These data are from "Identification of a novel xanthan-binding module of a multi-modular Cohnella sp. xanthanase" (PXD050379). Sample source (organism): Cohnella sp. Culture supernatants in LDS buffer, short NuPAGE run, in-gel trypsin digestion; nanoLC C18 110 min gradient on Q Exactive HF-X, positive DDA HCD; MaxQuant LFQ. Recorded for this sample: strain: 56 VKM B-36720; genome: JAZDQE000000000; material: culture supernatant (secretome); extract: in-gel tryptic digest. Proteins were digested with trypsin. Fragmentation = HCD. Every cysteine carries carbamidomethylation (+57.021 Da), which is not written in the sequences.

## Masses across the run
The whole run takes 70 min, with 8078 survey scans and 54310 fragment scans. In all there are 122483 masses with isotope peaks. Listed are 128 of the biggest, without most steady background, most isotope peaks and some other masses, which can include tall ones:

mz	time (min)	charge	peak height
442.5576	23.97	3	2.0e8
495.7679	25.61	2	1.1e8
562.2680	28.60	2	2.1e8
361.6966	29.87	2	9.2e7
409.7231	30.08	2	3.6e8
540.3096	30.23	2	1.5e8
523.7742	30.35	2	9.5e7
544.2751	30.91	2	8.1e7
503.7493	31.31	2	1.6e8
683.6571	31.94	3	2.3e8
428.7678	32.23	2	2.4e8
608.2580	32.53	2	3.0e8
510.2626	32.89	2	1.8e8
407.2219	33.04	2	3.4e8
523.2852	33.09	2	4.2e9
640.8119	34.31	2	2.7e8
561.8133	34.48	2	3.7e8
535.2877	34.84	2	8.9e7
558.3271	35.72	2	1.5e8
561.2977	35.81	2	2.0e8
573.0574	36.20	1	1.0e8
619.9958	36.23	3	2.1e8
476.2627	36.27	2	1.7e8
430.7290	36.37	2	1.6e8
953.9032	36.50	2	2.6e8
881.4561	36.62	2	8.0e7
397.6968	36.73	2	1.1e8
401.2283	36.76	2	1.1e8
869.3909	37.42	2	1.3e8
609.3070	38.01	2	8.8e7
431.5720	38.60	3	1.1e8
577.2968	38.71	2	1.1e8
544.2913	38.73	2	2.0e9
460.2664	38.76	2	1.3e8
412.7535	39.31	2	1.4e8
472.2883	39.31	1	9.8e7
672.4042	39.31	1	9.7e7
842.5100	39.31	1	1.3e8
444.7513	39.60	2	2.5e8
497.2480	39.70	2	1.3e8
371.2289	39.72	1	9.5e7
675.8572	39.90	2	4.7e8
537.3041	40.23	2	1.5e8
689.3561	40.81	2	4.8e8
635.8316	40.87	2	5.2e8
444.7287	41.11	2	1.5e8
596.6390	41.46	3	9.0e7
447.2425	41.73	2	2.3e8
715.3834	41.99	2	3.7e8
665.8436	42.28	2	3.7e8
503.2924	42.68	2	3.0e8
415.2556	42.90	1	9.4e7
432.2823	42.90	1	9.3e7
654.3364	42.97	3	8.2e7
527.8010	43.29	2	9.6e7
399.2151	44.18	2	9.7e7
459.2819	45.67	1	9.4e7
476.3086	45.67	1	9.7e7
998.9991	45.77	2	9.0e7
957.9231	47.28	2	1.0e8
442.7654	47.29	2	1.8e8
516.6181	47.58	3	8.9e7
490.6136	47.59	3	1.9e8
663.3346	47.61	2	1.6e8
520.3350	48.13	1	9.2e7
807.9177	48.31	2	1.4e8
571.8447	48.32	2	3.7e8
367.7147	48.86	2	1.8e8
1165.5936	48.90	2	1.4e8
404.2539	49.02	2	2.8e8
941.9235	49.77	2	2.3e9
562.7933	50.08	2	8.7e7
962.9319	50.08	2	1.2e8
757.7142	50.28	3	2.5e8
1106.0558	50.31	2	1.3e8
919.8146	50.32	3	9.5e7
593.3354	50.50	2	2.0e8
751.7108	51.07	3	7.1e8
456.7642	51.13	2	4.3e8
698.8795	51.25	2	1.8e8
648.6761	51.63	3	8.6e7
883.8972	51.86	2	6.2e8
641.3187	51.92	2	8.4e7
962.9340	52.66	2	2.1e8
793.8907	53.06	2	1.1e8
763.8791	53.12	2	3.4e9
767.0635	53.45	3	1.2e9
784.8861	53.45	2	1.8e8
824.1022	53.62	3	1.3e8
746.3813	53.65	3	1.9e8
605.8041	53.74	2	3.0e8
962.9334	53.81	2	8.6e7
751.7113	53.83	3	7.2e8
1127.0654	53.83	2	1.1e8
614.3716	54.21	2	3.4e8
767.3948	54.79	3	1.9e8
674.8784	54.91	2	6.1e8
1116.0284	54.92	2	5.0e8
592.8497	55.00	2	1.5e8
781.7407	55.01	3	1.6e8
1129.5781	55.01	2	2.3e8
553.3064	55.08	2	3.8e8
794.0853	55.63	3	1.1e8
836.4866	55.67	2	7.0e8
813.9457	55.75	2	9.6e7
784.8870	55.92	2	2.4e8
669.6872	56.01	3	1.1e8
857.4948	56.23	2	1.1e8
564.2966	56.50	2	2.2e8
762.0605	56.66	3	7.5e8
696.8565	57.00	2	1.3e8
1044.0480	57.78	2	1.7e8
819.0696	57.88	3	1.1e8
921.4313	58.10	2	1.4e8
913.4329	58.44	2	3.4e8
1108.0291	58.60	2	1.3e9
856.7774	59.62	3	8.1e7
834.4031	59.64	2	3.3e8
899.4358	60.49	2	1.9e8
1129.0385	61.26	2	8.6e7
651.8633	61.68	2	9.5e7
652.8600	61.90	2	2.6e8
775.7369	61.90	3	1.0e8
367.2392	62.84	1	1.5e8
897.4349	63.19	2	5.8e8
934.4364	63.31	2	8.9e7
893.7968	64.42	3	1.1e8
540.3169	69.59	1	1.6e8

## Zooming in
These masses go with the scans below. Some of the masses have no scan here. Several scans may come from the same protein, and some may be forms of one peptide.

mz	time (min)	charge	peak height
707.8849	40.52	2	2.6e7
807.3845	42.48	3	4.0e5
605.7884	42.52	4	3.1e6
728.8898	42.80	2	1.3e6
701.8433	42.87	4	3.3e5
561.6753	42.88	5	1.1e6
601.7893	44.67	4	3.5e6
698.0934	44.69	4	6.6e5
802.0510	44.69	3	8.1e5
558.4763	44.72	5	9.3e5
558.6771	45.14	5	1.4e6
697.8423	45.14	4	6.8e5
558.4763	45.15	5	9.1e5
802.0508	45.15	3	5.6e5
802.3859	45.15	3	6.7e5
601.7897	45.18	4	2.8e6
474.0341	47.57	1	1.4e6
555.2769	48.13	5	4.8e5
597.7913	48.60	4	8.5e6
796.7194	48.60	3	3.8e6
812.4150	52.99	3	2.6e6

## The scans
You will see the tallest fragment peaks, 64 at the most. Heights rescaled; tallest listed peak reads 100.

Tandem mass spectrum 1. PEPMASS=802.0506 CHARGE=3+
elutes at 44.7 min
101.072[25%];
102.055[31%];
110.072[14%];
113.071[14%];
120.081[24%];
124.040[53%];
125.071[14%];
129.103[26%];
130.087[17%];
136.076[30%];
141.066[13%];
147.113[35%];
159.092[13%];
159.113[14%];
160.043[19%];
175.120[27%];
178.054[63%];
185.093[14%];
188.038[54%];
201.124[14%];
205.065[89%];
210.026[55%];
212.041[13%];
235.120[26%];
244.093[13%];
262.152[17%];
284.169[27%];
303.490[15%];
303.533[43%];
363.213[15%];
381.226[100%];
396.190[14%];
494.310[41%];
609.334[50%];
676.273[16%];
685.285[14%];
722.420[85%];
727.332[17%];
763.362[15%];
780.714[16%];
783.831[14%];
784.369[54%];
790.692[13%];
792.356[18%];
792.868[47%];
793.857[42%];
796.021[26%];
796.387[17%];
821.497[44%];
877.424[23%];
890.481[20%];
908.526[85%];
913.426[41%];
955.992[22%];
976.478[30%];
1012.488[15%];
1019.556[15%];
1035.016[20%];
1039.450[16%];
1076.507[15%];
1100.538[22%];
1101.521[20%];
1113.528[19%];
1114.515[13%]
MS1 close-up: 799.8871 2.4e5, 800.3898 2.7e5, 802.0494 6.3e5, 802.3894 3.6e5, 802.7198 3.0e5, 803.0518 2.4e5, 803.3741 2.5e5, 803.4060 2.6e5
Assignments:
147.11  y1
284.17  y2
381.23  y3
494.31  y4
609.33  y5
722.42  y6
821.50  y7
908.53  y8
877.42  y15++
1035.02  y18++
1100.54  y19++
205.07  b2
129.10  y1-H2O
130.09  y1-NH3
363.21  y3-H2O
1019.56  y9-NH3
141.07  b2-CH4SO
676.27  b12-NH3++
780.71  precursor-CH4SO+++
796.39  precursor-NH3+++
101.07  imm Q
110.07  imm H
136.08  imm Y
ID: GM[Oxidation]MTTIHSYTNDQSVLDLPHK
Reliability: 0.99
Lower-ranked matches: none in contention
Source protein: Glyceraldehyde-3-phosphate dehydrogenase (gap, A0ABT6TRD7, Cohnella hashimotonis)

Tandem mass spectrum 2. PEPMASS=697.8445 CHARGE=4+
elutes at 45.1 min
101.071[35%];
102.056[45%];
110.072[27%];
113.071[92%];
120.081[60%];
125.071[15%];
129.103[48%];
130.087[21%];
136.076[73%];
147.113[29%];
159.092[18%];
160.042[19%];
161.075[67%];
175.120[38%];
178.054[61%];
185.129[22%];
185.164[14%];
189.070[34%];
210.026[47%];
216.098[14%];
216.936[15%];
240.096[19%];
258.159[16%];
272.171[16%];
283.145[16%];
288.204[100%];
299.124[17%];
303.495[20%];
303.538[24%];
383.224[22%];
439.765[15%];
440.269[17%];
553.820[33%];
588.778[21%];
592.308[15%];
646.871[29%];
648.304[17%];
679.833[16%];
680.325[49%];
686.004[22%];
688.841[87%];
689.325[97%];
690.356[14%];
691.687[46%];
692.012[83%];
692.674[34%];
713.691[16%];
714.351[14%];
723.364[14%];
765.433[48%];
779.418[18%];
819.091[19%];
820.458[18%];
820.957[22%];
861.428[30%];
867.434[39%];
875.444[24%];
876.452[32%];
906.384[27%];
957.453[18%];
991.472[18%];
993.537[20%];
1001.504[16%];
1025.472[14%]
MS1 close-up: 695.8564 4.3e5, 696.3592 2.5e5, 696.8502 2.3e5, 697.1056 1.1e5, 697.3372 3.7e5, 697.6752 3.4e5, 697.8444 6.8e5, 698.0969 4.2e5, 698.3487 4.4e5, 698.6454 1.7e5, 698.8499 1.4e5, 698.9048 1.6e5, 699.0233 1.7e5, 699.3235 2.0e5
Assignments:
175.12  y1
288.20  y2
765.43  y6
383.22  y6++
439.77  y7++
993.54  y8
553.82  y9++
646.87  y11++
867.43  y22+++
189.07  b2
161.08  a2
101.07  imm Q
110.07  imm H
136.08  imm Y
ID: GMM[Oxidation]TTIHSYTNDQSVLDLPHKDLR
Reliability: 0.80
Lower-ranked matches: GM[Oxidation]MTTIHSYTNDQSVLDLPHKDLR (0.05)
These differ only in where the modification sits.
Source protein: Glyceraldehyde-3-phosphate dehydrogenase (gap, A0ABT6TRD7, Cohnella hashimotonis)

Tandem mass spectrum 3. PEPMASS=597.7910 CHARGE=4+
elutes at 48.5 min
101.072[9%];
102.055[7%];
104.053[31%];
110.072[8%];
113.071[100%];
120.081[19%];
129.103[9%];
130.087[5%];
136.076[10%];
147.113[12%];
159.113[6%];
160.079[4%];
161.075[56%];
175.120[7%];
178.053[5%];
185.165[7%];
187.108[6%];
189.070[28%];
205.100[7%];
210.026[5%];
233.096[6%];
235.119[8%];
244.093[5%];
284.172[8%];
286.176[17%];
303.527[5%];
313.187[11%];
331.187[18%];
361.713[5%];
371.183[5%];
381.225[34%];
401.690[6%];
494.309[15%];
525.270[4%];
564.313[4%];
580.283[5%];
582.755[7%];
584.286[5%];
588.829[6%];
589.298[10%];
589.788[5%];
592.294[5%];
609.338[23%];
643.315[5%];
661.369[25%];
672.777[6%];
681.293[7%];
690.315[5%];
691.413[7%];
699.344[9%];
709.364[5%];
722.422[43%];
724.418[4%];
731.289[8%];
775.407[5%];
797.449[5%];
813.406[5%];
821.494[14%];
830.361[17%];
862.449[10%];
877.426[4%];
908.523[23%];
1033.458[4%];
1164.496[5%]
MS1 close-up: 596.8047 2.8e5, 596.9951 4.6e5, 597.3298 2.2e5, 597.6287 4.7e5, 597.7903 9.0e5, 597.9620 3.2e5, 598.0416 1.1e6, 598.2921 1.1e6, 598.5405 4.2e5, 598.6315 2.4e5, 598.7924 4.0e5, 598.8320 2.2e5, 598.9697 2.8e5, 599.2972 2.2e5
Relative to scan 1, this peptide measures about 16.00 Da lighter. Recurring here: scan 1's y2, y3, y4, y5, y6, y7, y8 and y15++. Shifted by that mass: that scan's b2 to 189.07.
Assignments:
147.11  y1
284.17  y2
381.23  y3
494.31  y4
609.34  y5
722.42  y6
361.71  y6++
821.49  y7
908.52  y8
877.43  y15++
189.07  b2
129.10  y1-H2O
130.09  y1-NH3
161.08  a2
159.11  internal-SV-CO
187.11  internal-SV
205.10  internal-MT-CO
233.10  internal-MT
235.12  internal-PH
244.09  internal-DQ
101.07  imm Q
104.05  imm M
110.07  imm H
136.08  imm Y
ID: GMMTTIHSYTNDQSVLDLPHK
Reliability: 0.99
Lower-ranked matches: none in contention
Source protein: Glyceraldehyde-3-phosphate dehydrogenase (gap, A0ABT6TRD7, Cohnella hashimotonis)

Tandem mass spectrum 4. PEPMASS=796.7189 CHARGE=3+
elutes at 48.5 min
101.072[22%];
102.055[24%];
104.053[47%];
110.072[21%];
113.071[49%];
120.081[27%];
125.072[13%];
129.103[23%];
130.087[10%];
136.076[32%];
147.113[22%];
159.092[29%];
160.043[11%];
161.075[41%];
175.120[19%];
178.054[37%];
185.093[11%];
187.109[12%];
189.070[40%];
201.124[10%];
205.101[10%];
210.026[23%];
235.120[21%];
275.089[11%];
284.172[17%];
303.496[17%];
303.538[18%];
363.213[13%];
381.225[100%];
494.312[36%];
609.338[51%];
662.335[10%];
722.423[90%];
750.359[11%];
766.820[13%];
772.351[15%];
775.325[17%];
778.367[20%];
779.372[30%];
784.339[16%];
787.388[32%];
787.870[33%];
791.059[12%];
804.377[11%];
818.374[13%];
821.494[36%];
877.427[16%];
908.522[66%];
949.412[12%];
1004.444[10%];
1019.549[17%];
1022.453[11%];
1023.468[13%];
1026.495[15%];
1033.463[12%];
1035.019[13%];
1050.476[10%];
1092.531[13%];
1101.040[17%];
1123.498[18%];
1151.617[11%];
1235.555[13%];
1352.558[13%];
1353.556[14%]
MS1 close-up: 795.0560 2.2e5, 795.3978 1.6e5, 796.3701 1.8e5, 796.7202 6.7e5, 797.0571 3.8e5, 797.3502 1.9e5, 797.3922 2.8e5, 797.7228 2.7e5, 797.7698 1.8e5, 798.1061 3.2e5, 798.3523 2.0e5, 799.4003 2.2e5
Same neutral mass as scan 3, at another charge and at about the same time. The peaks in common include that scan's y2, y3, y4, y5, y6, y7, y8 and y15++.
Assignments:
147.11  y1
284.17  y2
381.23  y3
494.31  y4
609.34  y5
722.42  y6
821.49  y7
908.52  y8
1151.62  y10
877.43  y15++
1035.02  y18++
189.07  b2
772.35  b7
1022.45  b9
1123.50  b10
1352.56  b12
784.34  b14++
129.10  y1-H2O
130.09  y1-NH3
363.21  y3-H2O
1019.55  y9-NH3
1026.50  y18-NH3++
775.33  b14-H2O++
161.08  a2
187.11  internal-SV
235.12  internal-PH
101.07  imm Q
104.05  imm M
110.07  imm H
136.08  imm Y
1353.56  b12 iso1
ID: GMMTTIHSYTNDQSVLDLPHK
Reliability: 0.99
Lower-ranked matches: none in contention
Source protein: Glyceraldehyde-3-phosphate dehydrogenase (gap, A0ABT6TRD7, Cohnella hashimotonis)

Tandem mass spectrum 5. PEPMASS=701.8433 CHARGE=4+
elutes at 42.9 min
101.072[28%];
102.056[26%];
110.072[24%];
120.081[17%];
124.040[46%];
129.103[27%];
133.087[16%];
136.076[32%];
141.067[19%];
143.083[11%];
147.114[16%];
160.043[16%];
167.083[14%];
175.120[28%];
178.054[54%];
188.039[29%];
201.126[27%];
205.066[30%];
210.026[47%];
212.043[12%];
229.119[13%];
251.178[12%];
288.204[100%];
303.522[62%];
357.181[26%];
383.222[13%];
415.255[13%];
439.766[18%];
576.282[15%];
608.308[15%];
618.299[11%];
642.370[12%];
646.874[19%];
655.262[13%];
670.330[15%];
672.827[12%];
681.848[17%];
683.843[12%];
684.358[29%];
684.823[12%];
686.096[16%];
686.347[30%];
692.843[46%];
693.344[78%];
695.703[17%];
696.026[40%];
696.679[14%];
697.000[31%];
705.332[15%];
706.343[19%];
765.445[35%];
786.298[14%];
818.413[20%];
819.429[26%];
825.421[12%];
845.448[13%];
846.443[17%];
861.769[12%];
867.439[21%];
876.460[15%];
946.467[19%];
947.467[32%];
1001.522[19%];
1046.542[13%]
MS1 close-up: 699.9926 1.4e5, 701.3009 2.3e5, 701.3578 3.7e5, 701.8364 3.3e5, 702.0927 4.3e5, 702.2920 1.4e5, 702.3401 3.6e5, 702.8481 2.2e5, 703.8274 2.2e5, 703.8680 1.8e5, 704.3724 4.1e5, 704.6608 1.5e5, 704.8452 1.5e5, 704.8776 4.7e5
Assignments:
175.12  y1
288.20  y2
765.45  y6
383.22  y6++
439.77  y7++
646.87  y11++
825.42  y14++
818.41  y21+++
867.44  y22+++
205.07  b2
141.07  b2-CH4SO
101.07  imm Q
110.07  imm H
136.08  imm Y
ID: GM[Oxidation]M[Oxidation]TTIHSYTNDQSVLDLPHKDLR
Reliability: 0.90
Lower-ranked matches: none in contention
Source protein: Glyceraldehyde-3-phosphate dehydrogenase (gap, A0ABT6TRD7, Cohnella hashimotonis)

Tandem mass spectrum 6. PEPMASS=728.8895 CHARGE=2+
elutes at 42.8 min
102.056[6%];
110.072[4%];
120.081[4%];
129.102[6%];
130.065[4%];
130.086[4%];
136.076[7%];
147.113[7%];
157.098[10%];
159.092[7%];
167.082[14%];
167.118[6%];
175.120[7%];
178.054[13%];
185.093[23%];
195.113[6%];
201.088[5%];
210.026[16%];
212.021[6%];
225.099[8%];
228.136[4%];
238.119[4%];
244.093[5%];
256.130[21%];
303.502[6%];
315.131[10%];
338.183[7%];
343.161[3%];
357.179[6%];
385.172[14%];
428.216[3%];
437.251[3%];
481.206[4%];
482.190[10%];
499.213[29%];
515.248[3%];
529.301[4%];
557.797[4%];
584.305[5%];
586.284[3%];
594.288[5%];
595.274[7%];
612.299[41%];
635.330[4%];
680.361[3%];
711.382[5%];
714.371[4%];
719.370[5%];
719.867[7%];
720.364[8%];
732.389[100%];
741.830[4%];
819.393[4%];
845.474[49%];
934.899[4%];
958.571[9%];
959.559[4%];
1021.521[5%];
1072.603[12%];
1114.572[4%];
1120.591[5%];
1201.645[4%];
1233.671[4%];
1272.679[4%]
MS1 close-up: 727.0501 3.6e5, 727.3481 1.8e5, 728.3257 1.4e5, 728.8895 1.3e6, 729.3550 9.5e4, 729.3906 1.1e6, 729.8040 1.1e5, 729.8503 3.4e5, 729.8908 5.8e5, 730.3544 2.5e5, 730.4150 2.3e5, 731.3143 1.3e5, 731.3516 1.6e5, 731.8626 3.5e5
Assignments:
147.11  y1
732.39  y8
845.47  y9
1072.60  y11
1201.65  y12
1272.68  y13
185.09  b2
256.13  b3
385.17  b4
499.21  b5
612.30  b6
129.10  y1-H2O
130.09  y1-NH3
167.08  b2-H2O
238.12  b3-H2O
481.21  b5-H2O
482.19  b5-NH3
594.29  b6-H2O
595.27  b6-NH3
157.10  a2
228.14  a3
357.18  a4
584.31  a6
201.09  internal-AE
244.09  internal-EN
315.13  internal-AEN
428.22  internal-AENI
515.25  internal-PSTTGA
102.06  imm E
ID: [Acetyl]-AAAENIIPSTTGAAK
Reliability: 0.75
Lower-ranked matches: anything else (0.25)
Source protein: Glyceraldehyde-3-phosphate dehydrogenase (gap, A0ABT6TRD7, Cohnella hashimotonis), if the peptide is right

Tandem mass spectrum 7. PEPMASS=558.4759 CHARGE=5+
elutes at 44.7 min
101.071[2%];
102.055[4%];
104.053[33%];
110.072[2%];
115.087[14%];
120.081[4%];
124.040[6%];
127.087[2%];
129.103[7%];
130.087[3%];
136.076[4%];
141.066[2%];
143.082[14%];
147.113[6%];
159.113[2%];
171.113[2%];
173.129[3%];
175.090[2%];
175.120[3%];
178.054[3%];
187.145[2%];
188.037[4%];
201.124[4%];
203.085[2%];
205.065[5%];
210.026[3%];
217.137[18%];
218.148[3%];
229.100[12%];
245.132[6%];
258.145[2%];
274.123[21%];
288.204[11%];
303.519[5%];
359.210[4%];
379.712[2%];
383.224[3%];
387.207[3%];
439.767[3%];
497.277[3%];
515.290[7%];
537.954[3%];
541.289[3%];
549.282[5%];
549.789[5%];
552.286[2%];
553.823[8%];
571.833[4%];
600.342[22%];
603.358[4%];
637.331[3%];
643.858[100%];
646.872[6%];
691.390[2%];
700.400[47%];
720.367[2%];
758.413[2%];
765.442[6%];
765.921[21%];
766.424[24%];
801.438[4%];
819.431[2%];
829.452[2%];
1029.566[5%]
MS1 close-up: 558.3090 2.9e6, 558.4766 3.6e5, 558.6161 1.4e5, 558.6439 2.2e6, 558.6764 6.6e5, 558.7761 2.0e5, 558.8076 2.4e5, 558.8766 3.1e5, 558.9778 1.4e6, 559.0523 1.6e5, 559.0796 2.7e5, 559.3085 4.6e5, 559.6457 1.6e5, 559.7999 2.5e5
Against scan 5, this peptide measures about 16.00 Da lighter. Recurring here: scan 5's b2, y1, y2, y6, y6++, y7++ and y11++.
Assignments:
175.12  y1
288.20  y2
765.44  y6
383.22  y6++
439.77  y7++
497.28  y8++
553.82  y9++
603.36  y10++
646.87  y11++
205.07  b2
141.07  b2-CH4SO
101.07  imm Q
104.05  imm M
110.07  imm H
136.08  imm Y
ID: GM[Oxidation]MTTIHSYTNDQSVLDLPHKDLR
Reliability: 0.85
Lower-ranked matches: anything else (0.15)
Source protein: Glyceraldehyde-3-phosphate dehydrogenase (gap, A0ABT6TRD7, Cohnella hashimotonis)

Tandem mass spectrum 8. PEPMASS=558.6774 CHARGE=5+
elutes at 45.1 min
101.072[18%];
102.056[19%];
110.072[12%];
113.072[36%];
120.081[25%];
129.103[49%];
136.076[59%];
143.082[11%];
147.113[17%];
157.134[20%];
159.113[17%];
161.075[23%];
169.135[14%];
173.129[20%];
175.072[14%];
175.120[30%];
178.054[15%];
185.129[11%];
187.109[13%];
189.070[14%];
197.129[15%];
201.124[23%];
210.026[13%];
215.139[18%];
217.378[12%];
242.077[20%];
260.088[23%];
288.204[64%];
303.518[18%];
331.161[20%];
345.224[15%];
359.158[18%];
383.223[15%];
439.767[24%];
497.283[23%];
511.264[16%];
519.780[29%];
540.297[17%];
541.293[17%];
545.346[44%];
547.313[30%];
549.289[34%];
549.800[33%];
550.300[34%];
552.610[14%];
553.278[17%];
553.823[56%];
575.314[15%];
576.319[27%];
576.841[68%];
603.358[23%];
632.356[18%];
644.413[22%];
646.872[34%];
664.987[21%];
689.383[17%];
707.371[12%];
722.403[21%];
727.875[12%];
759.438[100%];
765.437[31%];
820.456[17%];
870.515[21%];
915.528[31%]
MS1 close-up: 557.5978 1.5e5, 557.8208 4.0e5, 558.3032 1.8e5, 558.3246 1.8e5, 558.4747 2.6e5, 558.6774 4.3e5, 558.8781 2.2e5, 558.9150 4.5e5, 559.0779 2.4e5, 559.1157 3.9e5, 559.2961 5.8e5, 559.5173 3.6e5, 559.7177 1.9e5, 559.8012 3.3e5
Assignments:
175.12  y1
288.20  y2
765.44  y6
383.22  y6++
439.77  y7++
497.28  y8++
553.82  y9++
603.36  y10++
646.87  y11++
189.07  b2
161.08  a2
101.07  imm Q
110.07  imm H
136.08  imm Y
ID: GMM[Oxidation]TTIHSYTNDQSVLDLPHKDLR isolated at M+1
Reliability: 0.75
Lower-ranked matches: GM[Oxidation]MTTIHSYTNDQSVLDLPHKDLR isolated at M+1 (0.05); anything else (0.20)
These differ only in where the modification sits.
Source protein: Glyceraldehyde-3-phosphate dehydrogenase (gap, A0ABT6TRD7, Cohnella hashimotonis), if the peptide is right

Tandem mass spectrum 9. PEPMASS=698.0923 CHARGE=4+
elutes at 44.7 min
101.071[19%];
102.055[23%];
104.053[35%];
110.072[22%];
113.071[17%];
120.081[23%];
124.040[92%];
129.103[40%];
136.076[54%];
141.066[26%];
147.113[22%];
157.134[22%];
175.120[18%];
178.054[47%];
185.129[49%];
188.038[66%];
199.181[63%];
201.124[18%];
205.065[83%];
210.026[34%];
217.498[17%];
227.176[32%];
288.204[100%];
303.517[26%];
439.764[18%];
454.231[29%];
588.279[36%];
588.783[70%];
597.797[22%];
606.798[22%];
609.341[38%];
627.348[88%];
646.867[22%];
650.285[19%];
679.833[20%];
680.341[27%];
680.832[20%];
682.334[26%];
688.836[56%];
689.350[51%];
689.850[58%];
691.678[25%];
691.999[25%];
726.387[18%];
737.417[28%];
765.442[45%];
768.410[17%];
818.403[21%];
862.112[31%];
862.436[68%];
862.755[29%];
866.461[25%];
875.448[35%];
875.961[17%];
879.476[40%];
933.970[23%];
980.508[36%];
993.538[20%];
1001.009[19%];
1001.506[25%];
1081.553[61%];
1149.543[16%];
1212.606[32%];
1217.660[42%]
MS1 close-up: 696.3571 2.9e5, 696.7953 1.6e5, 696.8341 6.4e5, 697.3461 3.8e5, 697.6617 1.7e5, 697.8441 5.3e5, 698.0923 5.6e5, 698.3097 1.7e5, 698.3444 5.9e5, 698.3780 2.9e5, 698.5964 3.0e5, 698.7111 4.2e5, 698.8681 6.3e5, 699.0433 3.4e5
Assignments:
175.12  y1
288.20  y2
765.44  y6
439.76  y7++
993.54  y8
646.87  y11++
768.41  y13++
875.96  y15++
1001.01  y17++
862.11  y22+++
205.07  b2
141.07  b2-CH4SO
101.07  imm Q
104.05  imm M
110.07  imm H
136.08  imm Y
1001.51  y17++ iso1
ID: GM[Oxidation]MTTIHSYTNDQSVLDLPHKDLR isolated at M+1
Reliability: 0.85
Lower-ranked matches: anything else (0.15)
Source protein: Glyceraldehyde-3-phosphate dehydrogenase (gap, A0ABT6TRD7, Cohnella hashimotonis)

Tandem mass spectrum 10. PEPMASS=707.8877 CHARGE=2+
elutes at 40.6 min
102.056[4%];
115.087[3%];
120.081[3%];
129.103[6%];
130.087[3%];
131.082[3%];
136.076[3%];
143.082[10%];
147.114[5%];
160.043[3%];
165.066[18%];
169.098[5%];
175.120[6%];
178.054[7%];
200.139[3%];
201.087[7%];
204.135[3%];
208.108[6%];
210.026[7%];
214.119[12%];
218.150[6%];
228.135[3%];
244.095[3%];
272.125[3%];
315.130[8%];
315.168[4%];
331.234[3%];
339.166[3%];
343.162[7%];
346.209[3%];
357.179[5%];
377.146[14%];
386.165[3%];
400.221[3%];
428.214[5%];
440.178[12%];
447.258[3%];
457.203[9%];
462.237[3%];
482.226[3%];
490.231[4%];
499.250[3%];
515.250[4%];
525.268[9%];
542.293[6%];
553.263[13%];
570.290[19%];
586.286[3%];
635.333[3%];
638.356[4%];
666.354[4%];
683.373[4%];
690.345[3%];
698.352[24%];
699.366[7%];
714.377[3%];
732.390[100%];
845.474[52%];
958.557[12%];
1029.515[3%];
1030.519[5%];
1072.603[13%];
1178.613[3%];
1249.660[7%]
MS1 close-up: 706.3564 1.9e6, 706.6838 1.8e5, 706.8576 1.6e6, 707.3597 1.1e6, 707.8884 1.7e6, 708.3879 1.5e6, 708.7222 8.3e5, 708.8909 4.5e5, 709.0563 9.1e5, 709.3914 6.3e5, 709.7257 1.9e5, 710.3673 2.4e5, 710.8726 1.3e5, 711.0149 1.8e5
Assignments:
147.11  y1
218.15  y2
346.21  y4
447.26  y5
635.33  y7
732.39  y8
845.47  y9
958.56  y10
1072.60  y11
143.08  b2
214.12  b3
343.16  b4
457.20  b5
570.29  b6
683.37  b7
129.10  y1-H2O
130.09  y1-NH3
200.14  y2-H2O
714.38  y8-H2O
440.18  b5-NH3
553.26  b6-NH3
666.35  b7-NH3
115.09  a2
315.17  a4
542.29  a6
699.37  precursor-NH3++
201.09  internal-AE
228.14  internal-NI
244.10  internal-EN
272.13  internal-AAE
315.13  internal-AEN
339.17  internal-ENI-H2O
357.18  internal-ENI
386.17  internal-AAEN
428.21  internal-AENI
515.25  internal-PSTTGA
102.06  imm E
ID: AAAENIIPSTTGAAK
Reliability: 0.99
Lower-ranked matches: none in contention
Source protein: Glyceraldehyde-3-phosphate dehydrogenase (gap, A0ABT6TRD7, Cohnella hashimotonis)

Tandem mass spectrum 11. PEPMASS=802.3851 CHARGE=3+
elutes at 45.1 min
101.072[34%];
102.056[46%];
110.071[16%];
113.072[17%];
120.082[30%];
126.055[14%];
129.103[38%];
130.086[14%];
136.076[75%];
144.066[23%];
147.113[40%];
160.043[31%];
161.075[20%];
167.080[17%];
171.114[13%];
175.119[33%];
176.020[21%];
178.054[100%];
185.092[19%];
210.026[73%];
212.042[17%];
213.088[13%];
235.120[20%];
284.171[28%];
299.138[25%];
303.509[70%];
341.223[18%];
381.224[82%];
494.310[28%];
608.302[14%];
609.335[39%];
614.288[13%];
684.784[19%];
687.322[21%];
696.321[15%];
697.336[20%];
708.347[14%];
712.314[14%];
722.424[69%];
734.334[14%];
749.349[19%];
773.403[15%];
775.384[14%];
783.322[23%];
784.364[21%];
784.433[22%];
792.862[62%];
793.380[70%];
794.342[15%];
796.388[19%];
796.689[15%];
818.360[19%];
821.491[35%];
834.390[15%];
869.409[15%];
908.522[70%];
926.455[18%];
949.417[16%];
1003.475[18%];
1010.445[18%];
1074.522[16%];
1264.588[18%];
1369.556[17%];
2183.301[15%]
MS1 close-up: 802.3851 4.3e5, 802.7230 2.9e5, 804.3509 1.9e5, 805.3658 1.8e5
Assignments:
147.11  y1
284.17  y2
381.22  y3
494.31  y4
609.34  y5
722.42  y6
821.49  y7
908.52  y8
684.78  b12++
129.10  y1-H2O
130.09  y1-NH3
783.32  b14-H2O++
161.08  a2
101.07  imm Q
110.07  imm H
136.08  imm Y
ID: GMM[Oxidation]TTIHSYTNDQSVLDLPHK isolated at M+1
Reliability: 0.60
Lower-ranked matches: GM[Oxidation]MTTIHSYTNDQSVLDLPHK isolated at M+1 (0.25); anything else (0.15)
These differ only in where the modification sits.
Source protein: Glyceraldehyde-3-phosphate dehydrogenase (gap, A0ABT6TRD7, Cohnella hashimotonis)

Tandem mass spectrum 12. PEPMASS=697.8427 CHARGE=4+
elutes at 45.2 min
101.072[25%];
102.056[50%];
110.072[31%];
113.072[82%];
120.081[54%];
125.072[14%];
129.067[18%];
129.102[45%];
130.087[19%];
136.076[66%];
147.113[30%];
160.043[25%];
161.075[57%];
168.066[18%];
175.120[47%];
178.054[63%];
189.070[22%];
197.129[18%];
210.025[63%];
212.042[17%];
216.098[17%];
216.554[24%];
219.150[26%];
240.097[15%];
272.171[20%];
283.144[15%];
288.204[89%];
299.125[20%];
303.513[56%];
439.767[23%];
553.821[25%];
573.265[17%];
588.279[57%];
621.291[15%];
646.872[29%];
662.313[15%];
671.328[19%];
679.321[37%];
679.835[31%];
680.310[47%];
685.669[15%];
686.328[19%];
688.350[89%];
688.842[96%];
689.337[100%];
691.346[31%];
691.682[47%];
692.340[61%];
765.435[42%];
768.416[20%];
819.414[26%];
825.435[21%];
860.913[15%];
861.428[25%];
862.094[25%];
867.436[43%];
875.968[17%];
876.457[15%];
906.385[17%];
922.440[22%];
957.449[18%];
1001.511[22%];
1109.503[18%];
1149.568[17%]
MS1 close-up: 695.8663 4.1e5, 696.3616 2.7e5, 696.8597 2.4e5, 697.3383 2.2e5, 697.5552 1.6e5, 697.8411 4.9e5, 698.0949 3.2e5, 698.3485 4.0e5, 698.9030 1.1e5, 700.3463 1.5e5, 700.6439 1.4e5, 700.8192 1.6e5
Same neutral mass as scan 7, at another charge. A modification may sit on another residue here, which would move the fragments between the two sites. Shared peaks include that scan's y1, y2, y6, y7++, y9++ and y11++.
Assignments:
175.12  y1
288.20  y2
765.44  y6
439.77  y7++
553.82  y9++
646.87  y11++
768.42  y13++
825.44  y14++
875.97  y15++
867.44  y22+++
189.07  b2
161.08  a2
101.07  imm Q
110.07  imm H
136.08  imm Y
ID: GMM[Oxidation]TTIHSYTNDQSVLDLPHKDLR
Reliability: 0.85
Lower-ranked matches: GM[Oxidation]MTTIHSYTNDQSVLDLPHKDLR (0.05)
These differ only in where the modification sits.
Source protein: Glyceraldehyde-3-phosphate dehydrogenase (gap, A0ABT6TRD7, Cohnella hashimotonis)

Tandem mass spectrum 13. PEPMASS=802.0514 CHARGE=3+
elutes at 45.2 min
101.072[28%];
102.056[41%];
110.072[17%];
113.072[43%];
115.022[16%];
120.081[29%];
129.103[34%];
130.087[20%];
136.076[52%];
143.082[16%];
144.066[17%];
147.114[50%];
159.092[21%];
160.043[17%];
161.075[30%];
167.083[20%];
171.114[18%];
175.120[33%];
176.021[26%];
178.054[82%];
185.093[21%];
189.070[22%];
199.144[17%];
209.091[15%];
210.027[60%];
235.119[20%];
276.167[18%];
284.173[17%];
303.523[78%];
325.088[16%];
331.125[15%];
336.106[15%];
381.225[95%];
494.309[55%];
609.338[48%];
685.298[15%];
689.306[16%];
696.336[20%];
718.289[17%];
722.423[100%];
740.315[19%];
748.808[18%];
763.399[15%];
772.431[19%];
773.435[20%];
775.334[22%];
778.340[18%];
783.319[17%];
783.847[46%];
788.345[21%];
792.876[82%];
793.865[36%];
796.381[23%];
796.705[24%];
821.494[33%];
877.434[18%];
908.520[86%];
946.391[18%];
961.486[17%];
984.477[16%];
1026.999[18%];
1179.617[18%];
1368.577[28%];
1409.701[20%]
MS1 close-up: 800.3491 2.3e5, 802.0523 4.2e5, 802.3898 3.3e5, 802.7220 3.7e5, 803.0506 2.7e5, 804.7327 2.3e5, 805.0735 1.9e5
Same precursor as scan 1. A modification may sit on another residue here, which would move the fragments between the two sites. The peaks in common include that scan's y2, y3, y4, y5, y6, y7, y8 and y15++.
Assignments:
147.11  y1
284.17  y2
381.23  y3
494.31  y4
609.34  y5
722.42  y6
821.49  y7
908.52  y8
877.43  y15++
189.07  b2
336.11  b3
788.35  b7
1368.58  b12
748.81  b13++
129.10  y1-H2O
130.09  y1-NH3
783.32  b14-H2O++
161.08  a2
796.38  precursor-NH3+++
235.12  internal-PH
331.13  internal-TND
101.07  imm Q
110.07  imm H
136.08  imm Y
ID: GMM[Oxidation]TTIHSYTNDQSVLDLPHK
Reliability: 0.95
Lower-ranked matches: none in contention
Source protein: Glyceraldehyde-3-phosphate dehydrogenase (gap, A0ABT6TRD7, Cohnella hashimotonis)

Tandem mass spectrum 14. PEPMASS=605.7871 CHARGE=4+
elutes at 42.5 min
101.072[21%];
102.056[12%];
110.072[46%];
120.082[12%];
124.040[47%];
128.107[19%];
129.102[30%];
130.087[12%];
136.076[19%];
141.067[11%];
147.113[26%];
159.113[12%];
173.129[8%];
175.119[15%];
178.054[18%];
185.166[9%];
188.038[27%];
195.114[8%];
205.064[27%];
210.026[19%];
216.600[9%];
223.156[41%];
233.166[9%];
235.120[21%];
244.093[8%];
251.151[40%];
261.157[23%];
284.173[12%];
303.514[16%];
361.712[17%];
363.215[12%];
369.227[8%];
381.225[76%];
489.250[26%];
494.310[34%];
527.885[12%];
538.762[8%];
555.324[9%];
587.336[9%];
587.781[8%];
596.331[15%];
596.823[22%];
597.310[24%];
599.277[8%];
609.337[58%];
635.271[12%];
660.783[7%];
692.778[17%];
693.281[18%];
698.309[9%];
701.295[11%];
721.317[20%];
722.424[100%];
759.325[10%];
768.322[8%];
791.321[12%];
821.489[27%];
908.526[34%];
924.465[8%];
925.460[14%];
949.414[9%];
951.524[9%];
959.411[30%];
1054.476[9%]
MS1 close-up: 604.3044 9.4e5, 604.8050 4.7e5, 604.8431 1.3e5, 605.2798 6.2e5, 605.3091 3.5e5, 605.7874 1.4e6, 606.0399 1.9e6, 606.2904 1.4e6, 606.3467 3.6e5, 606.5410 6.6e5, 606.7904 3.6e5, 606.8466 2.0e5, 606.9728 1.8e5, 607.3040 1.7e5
Compared with scan 13, this peptide measures about 15.99 Da heavier. Shared peaks include that scan's y1, y2, y3, y4, y5, y6, y7 and y8.
Assignments:
147.11  y1
284.17  y2
381.23  y3
494.31  y4
609.34  y5
722.42  y6
361.71  y6++
821.49  y7
908.53  y8
303.51  y8+++
205.06  b2
635.27  b11++
692.78  b12++
129.10  y1-H2O
130.09  y1-NH3
363.22  y3-H2O
925.46  y16-NH3++
141.07  b2-CH4SO
791.32  b14-H2O++
235.12  internal-PH
244.09  internal-DQ
101.07  imm Q
110.07  imm H
136.08  imm Y
693.28  b12++ iso1
ID: GM[Oxidation]M[Oxidation]TTIHSYTNDQSVLDLPHK
Reliability: 0.99
Lower-ranked matches: none in contention
Source protein: Glyceraldehyde-3-phosphate dehydrogenase (gap, A0ABT6TRD7, Cohnella hashimotonis)
Probable second peptide in the scan: HICFYPMNK/2 at m/z 605.28, with b2 251.15, y2 261.16, y4 489.25, b5 721.32, b7 949.41, y7 959.41

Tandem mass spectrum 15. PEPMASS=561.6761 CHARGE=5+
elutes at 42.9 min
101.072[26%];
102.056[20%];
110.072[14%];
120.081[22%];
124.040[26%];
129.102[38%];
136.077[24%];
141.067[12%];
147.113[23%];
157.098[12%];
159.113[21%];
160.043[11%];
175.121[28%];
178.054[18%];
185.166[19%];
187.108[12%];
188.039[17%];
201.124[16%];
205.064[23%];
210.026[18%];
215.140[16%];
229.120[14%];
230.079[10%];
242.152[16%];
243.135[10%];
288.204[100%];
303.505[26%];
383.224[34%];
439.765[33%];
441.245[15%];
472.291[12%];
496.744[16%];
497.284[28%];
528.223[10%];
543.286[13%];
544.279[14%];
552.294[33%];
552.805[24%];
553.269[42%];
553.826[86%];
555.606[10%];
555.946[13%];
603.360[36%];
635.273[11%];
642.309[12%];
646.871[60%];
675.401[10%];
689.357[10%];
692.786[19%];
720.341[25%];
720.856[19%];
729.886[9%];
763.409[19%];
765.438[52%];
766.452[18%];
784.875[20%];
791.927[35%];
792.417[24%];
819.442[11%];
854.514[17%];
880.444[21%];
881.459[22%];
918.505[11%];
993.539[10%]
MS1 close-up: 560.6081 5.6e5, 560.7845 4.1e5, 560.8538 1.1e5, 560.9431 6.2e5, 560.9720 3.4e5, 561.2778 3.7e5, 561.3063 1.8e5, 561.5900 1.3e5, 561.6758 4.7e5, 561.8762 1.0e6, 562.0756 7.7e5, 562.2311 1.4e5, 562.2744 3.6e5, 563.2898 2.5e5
Same neutral mass as scan 5, at another charge and at about the same time. The peaks in common include that scan's b2, y1, y2, y6, y6++, y7++ and y11++.
Assignments:
175.12  y1
288.20  y2
765.44  y6
383.22  y6++
439.77  y7++
993.54  y8
497.28  y8++
553.83  y9++
603.36  y10++
646.87  y11++
205.06  b2
635.27  b11++
692.79  b12++
141.07  b2-CH4SO
101.07  imm Q
110.07  imm H
136.08  imm Y
ID: GM[Oxidation]M[Oxidation]TTIHSYTNDQSVLDLPHKDLR
Reliability: 0.90
Lower-ranked matches: none in contention
Source protein: Glyceraldehyde-3-phosphate dehydrogenase (gap, A0ABT6TRD7, Cohnella hashimotonis)

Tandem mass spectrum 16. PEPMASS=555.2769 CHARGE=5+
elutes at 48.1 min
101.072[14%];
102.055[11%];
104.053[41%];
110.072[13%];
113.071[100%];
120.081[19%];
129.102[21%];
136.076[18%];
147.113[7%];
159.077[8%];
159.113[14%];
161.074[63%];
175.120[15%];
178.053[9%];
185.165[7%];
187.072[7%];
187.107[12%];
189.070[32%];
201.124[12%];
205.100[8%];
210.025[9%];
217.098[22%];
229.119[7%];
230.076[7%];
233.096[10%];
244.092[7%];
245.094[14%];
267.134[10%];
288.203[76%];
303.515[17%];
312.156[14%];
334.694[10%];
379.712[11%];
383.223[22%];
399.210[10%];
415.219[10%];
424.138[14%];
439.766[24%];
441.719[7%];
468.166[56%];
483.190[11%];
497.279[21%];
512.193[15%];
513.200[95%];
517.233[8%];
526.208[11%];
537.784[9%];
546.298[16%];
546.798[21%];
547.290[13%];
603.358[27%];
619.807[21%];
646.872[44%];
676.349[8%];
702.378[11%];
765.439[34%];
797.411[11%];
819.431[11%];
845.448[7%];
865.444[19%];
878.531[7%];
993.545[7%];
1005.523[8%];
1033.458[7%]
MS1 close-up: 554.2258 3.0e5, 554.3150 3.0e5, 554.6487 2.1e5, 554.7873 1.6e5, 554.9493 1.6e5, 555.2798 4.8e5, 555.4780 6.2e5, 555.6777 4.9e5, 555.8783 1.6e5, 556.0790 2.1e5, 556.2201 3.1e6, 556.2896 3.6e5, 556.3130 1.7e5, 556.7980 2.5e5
Compared with scan 12, the neutral mass is about 15.99 Da lighter. Shared peaks include scan 12's b2, y1, y2, y6, y7++ and y11++.
Assignments:
175.12  y1
288.20  y2
334.69  y5++
765.44  y6
383.22  y6++
878.53  y7
439.77  y7++
993.55  y8
497.28  y8++
603.36  y10++
646.87  y11++
189.07  b2
161.07  a2
415.22  internal-SVLD
101.07  imm Q
104.05  imm M
110.07  imm H
136.08  imm Y
ID: GMMTTIHSYTNDQSVLDLPHKDLR
Reliability: 0.90
Lower-ranked matches: none in contention
Source protein: Glyceraldehyde-3-phosphate dehydrogenase (gap, A0ABT6TRD7, Cohnella hashimotonis)

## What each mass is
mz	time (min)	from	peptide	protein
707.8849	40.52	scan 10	AAAENIIPSTTGAAK	gap
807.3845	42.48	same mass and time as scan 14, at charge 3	GM[Oxidation]M[Oxidation]TTIHSYTNDQSVLDLPHK	gap
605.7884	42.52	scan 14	GM[Oxidation]M[Oxidation]TTIHSYTNDQSVLDLPHK	gap
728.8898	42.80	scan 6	[Acetyl]-AAAENIIPSTTGAAK (uncertain)	gap, if the peptide is right
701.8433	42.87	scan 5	GM[Oxidation]M[Oxidation]TTIHSYTNDQSVLDLPHKDLR	gap
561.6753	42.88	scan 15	GM[Oxidation]M[Oxidation]TTIHSYTNDQSVLDLPHKDLR	gap
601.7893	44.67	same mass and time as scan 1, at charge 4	GM[Oxidation]MTTIHSYTNDQSVLDLPHK	gap
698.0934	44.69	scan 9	GM[Oxidation]MTTIHSYTNDQSVLDLPHKDLR isolated at M+1	gap
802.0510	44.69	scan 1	GM[Oxidation]MTTIHSYTNDQSVLDLPHK	gap
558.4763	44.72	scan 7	GM[Oxidation]MTTIHSYTNDQSVLDLPHKDLR	gap
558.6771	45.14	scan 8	GMM[Oxidation]TTIHSYTNDQSVLDLPHKDLR isolated at M+1 (uncertain)	gap, if the peptide is right
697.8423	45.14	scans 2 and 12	GMM[Oxidation]TTIHSYTNDQSVLDLPHKDLR (site uncertain)	gap
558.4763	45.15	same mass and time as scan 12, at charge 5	GMM[Oxidation]TTIHSYTNDQSVLDLPHKDLR (site uncertain)	gap
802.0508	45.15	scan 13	GMM[Oxidation]TTIHSYTNDQSVLDLPHK	gap
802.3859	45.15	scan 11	GMM[Oxidation]TTIHSYTNDQSVLDLPHK isolated at M+1 (site uncertain)	gap
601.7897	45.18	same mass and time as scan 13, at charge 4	GMM[Oxidation]TTIHSYTNDQSVLDLPHK	gap
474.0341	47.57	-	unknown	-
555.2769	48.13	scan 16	GMMTTIHSYTNDQSVLDLPHKDLR	gap
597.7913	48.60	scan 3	GMMTTIHSYTNDQSVLDLPHK	gap
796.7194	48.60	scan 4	GMMTTIHSYTNDQSVLDLPHK	gap
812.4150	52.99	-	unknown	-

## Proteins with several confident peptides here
- Scans 1, 2, 3, 4, 5, 7, 9, 10, 11, 12, 13, 14, 15 and 16: 3 peptides of Glyceraldehyde-3-phosphate dehydrogenase (gap, A0ABT6TRD7, Cohnella hashimotonis). These scans cover residues 173-196 and 200-214 of its 335 residues. Scans 6 and 8 may belong here too.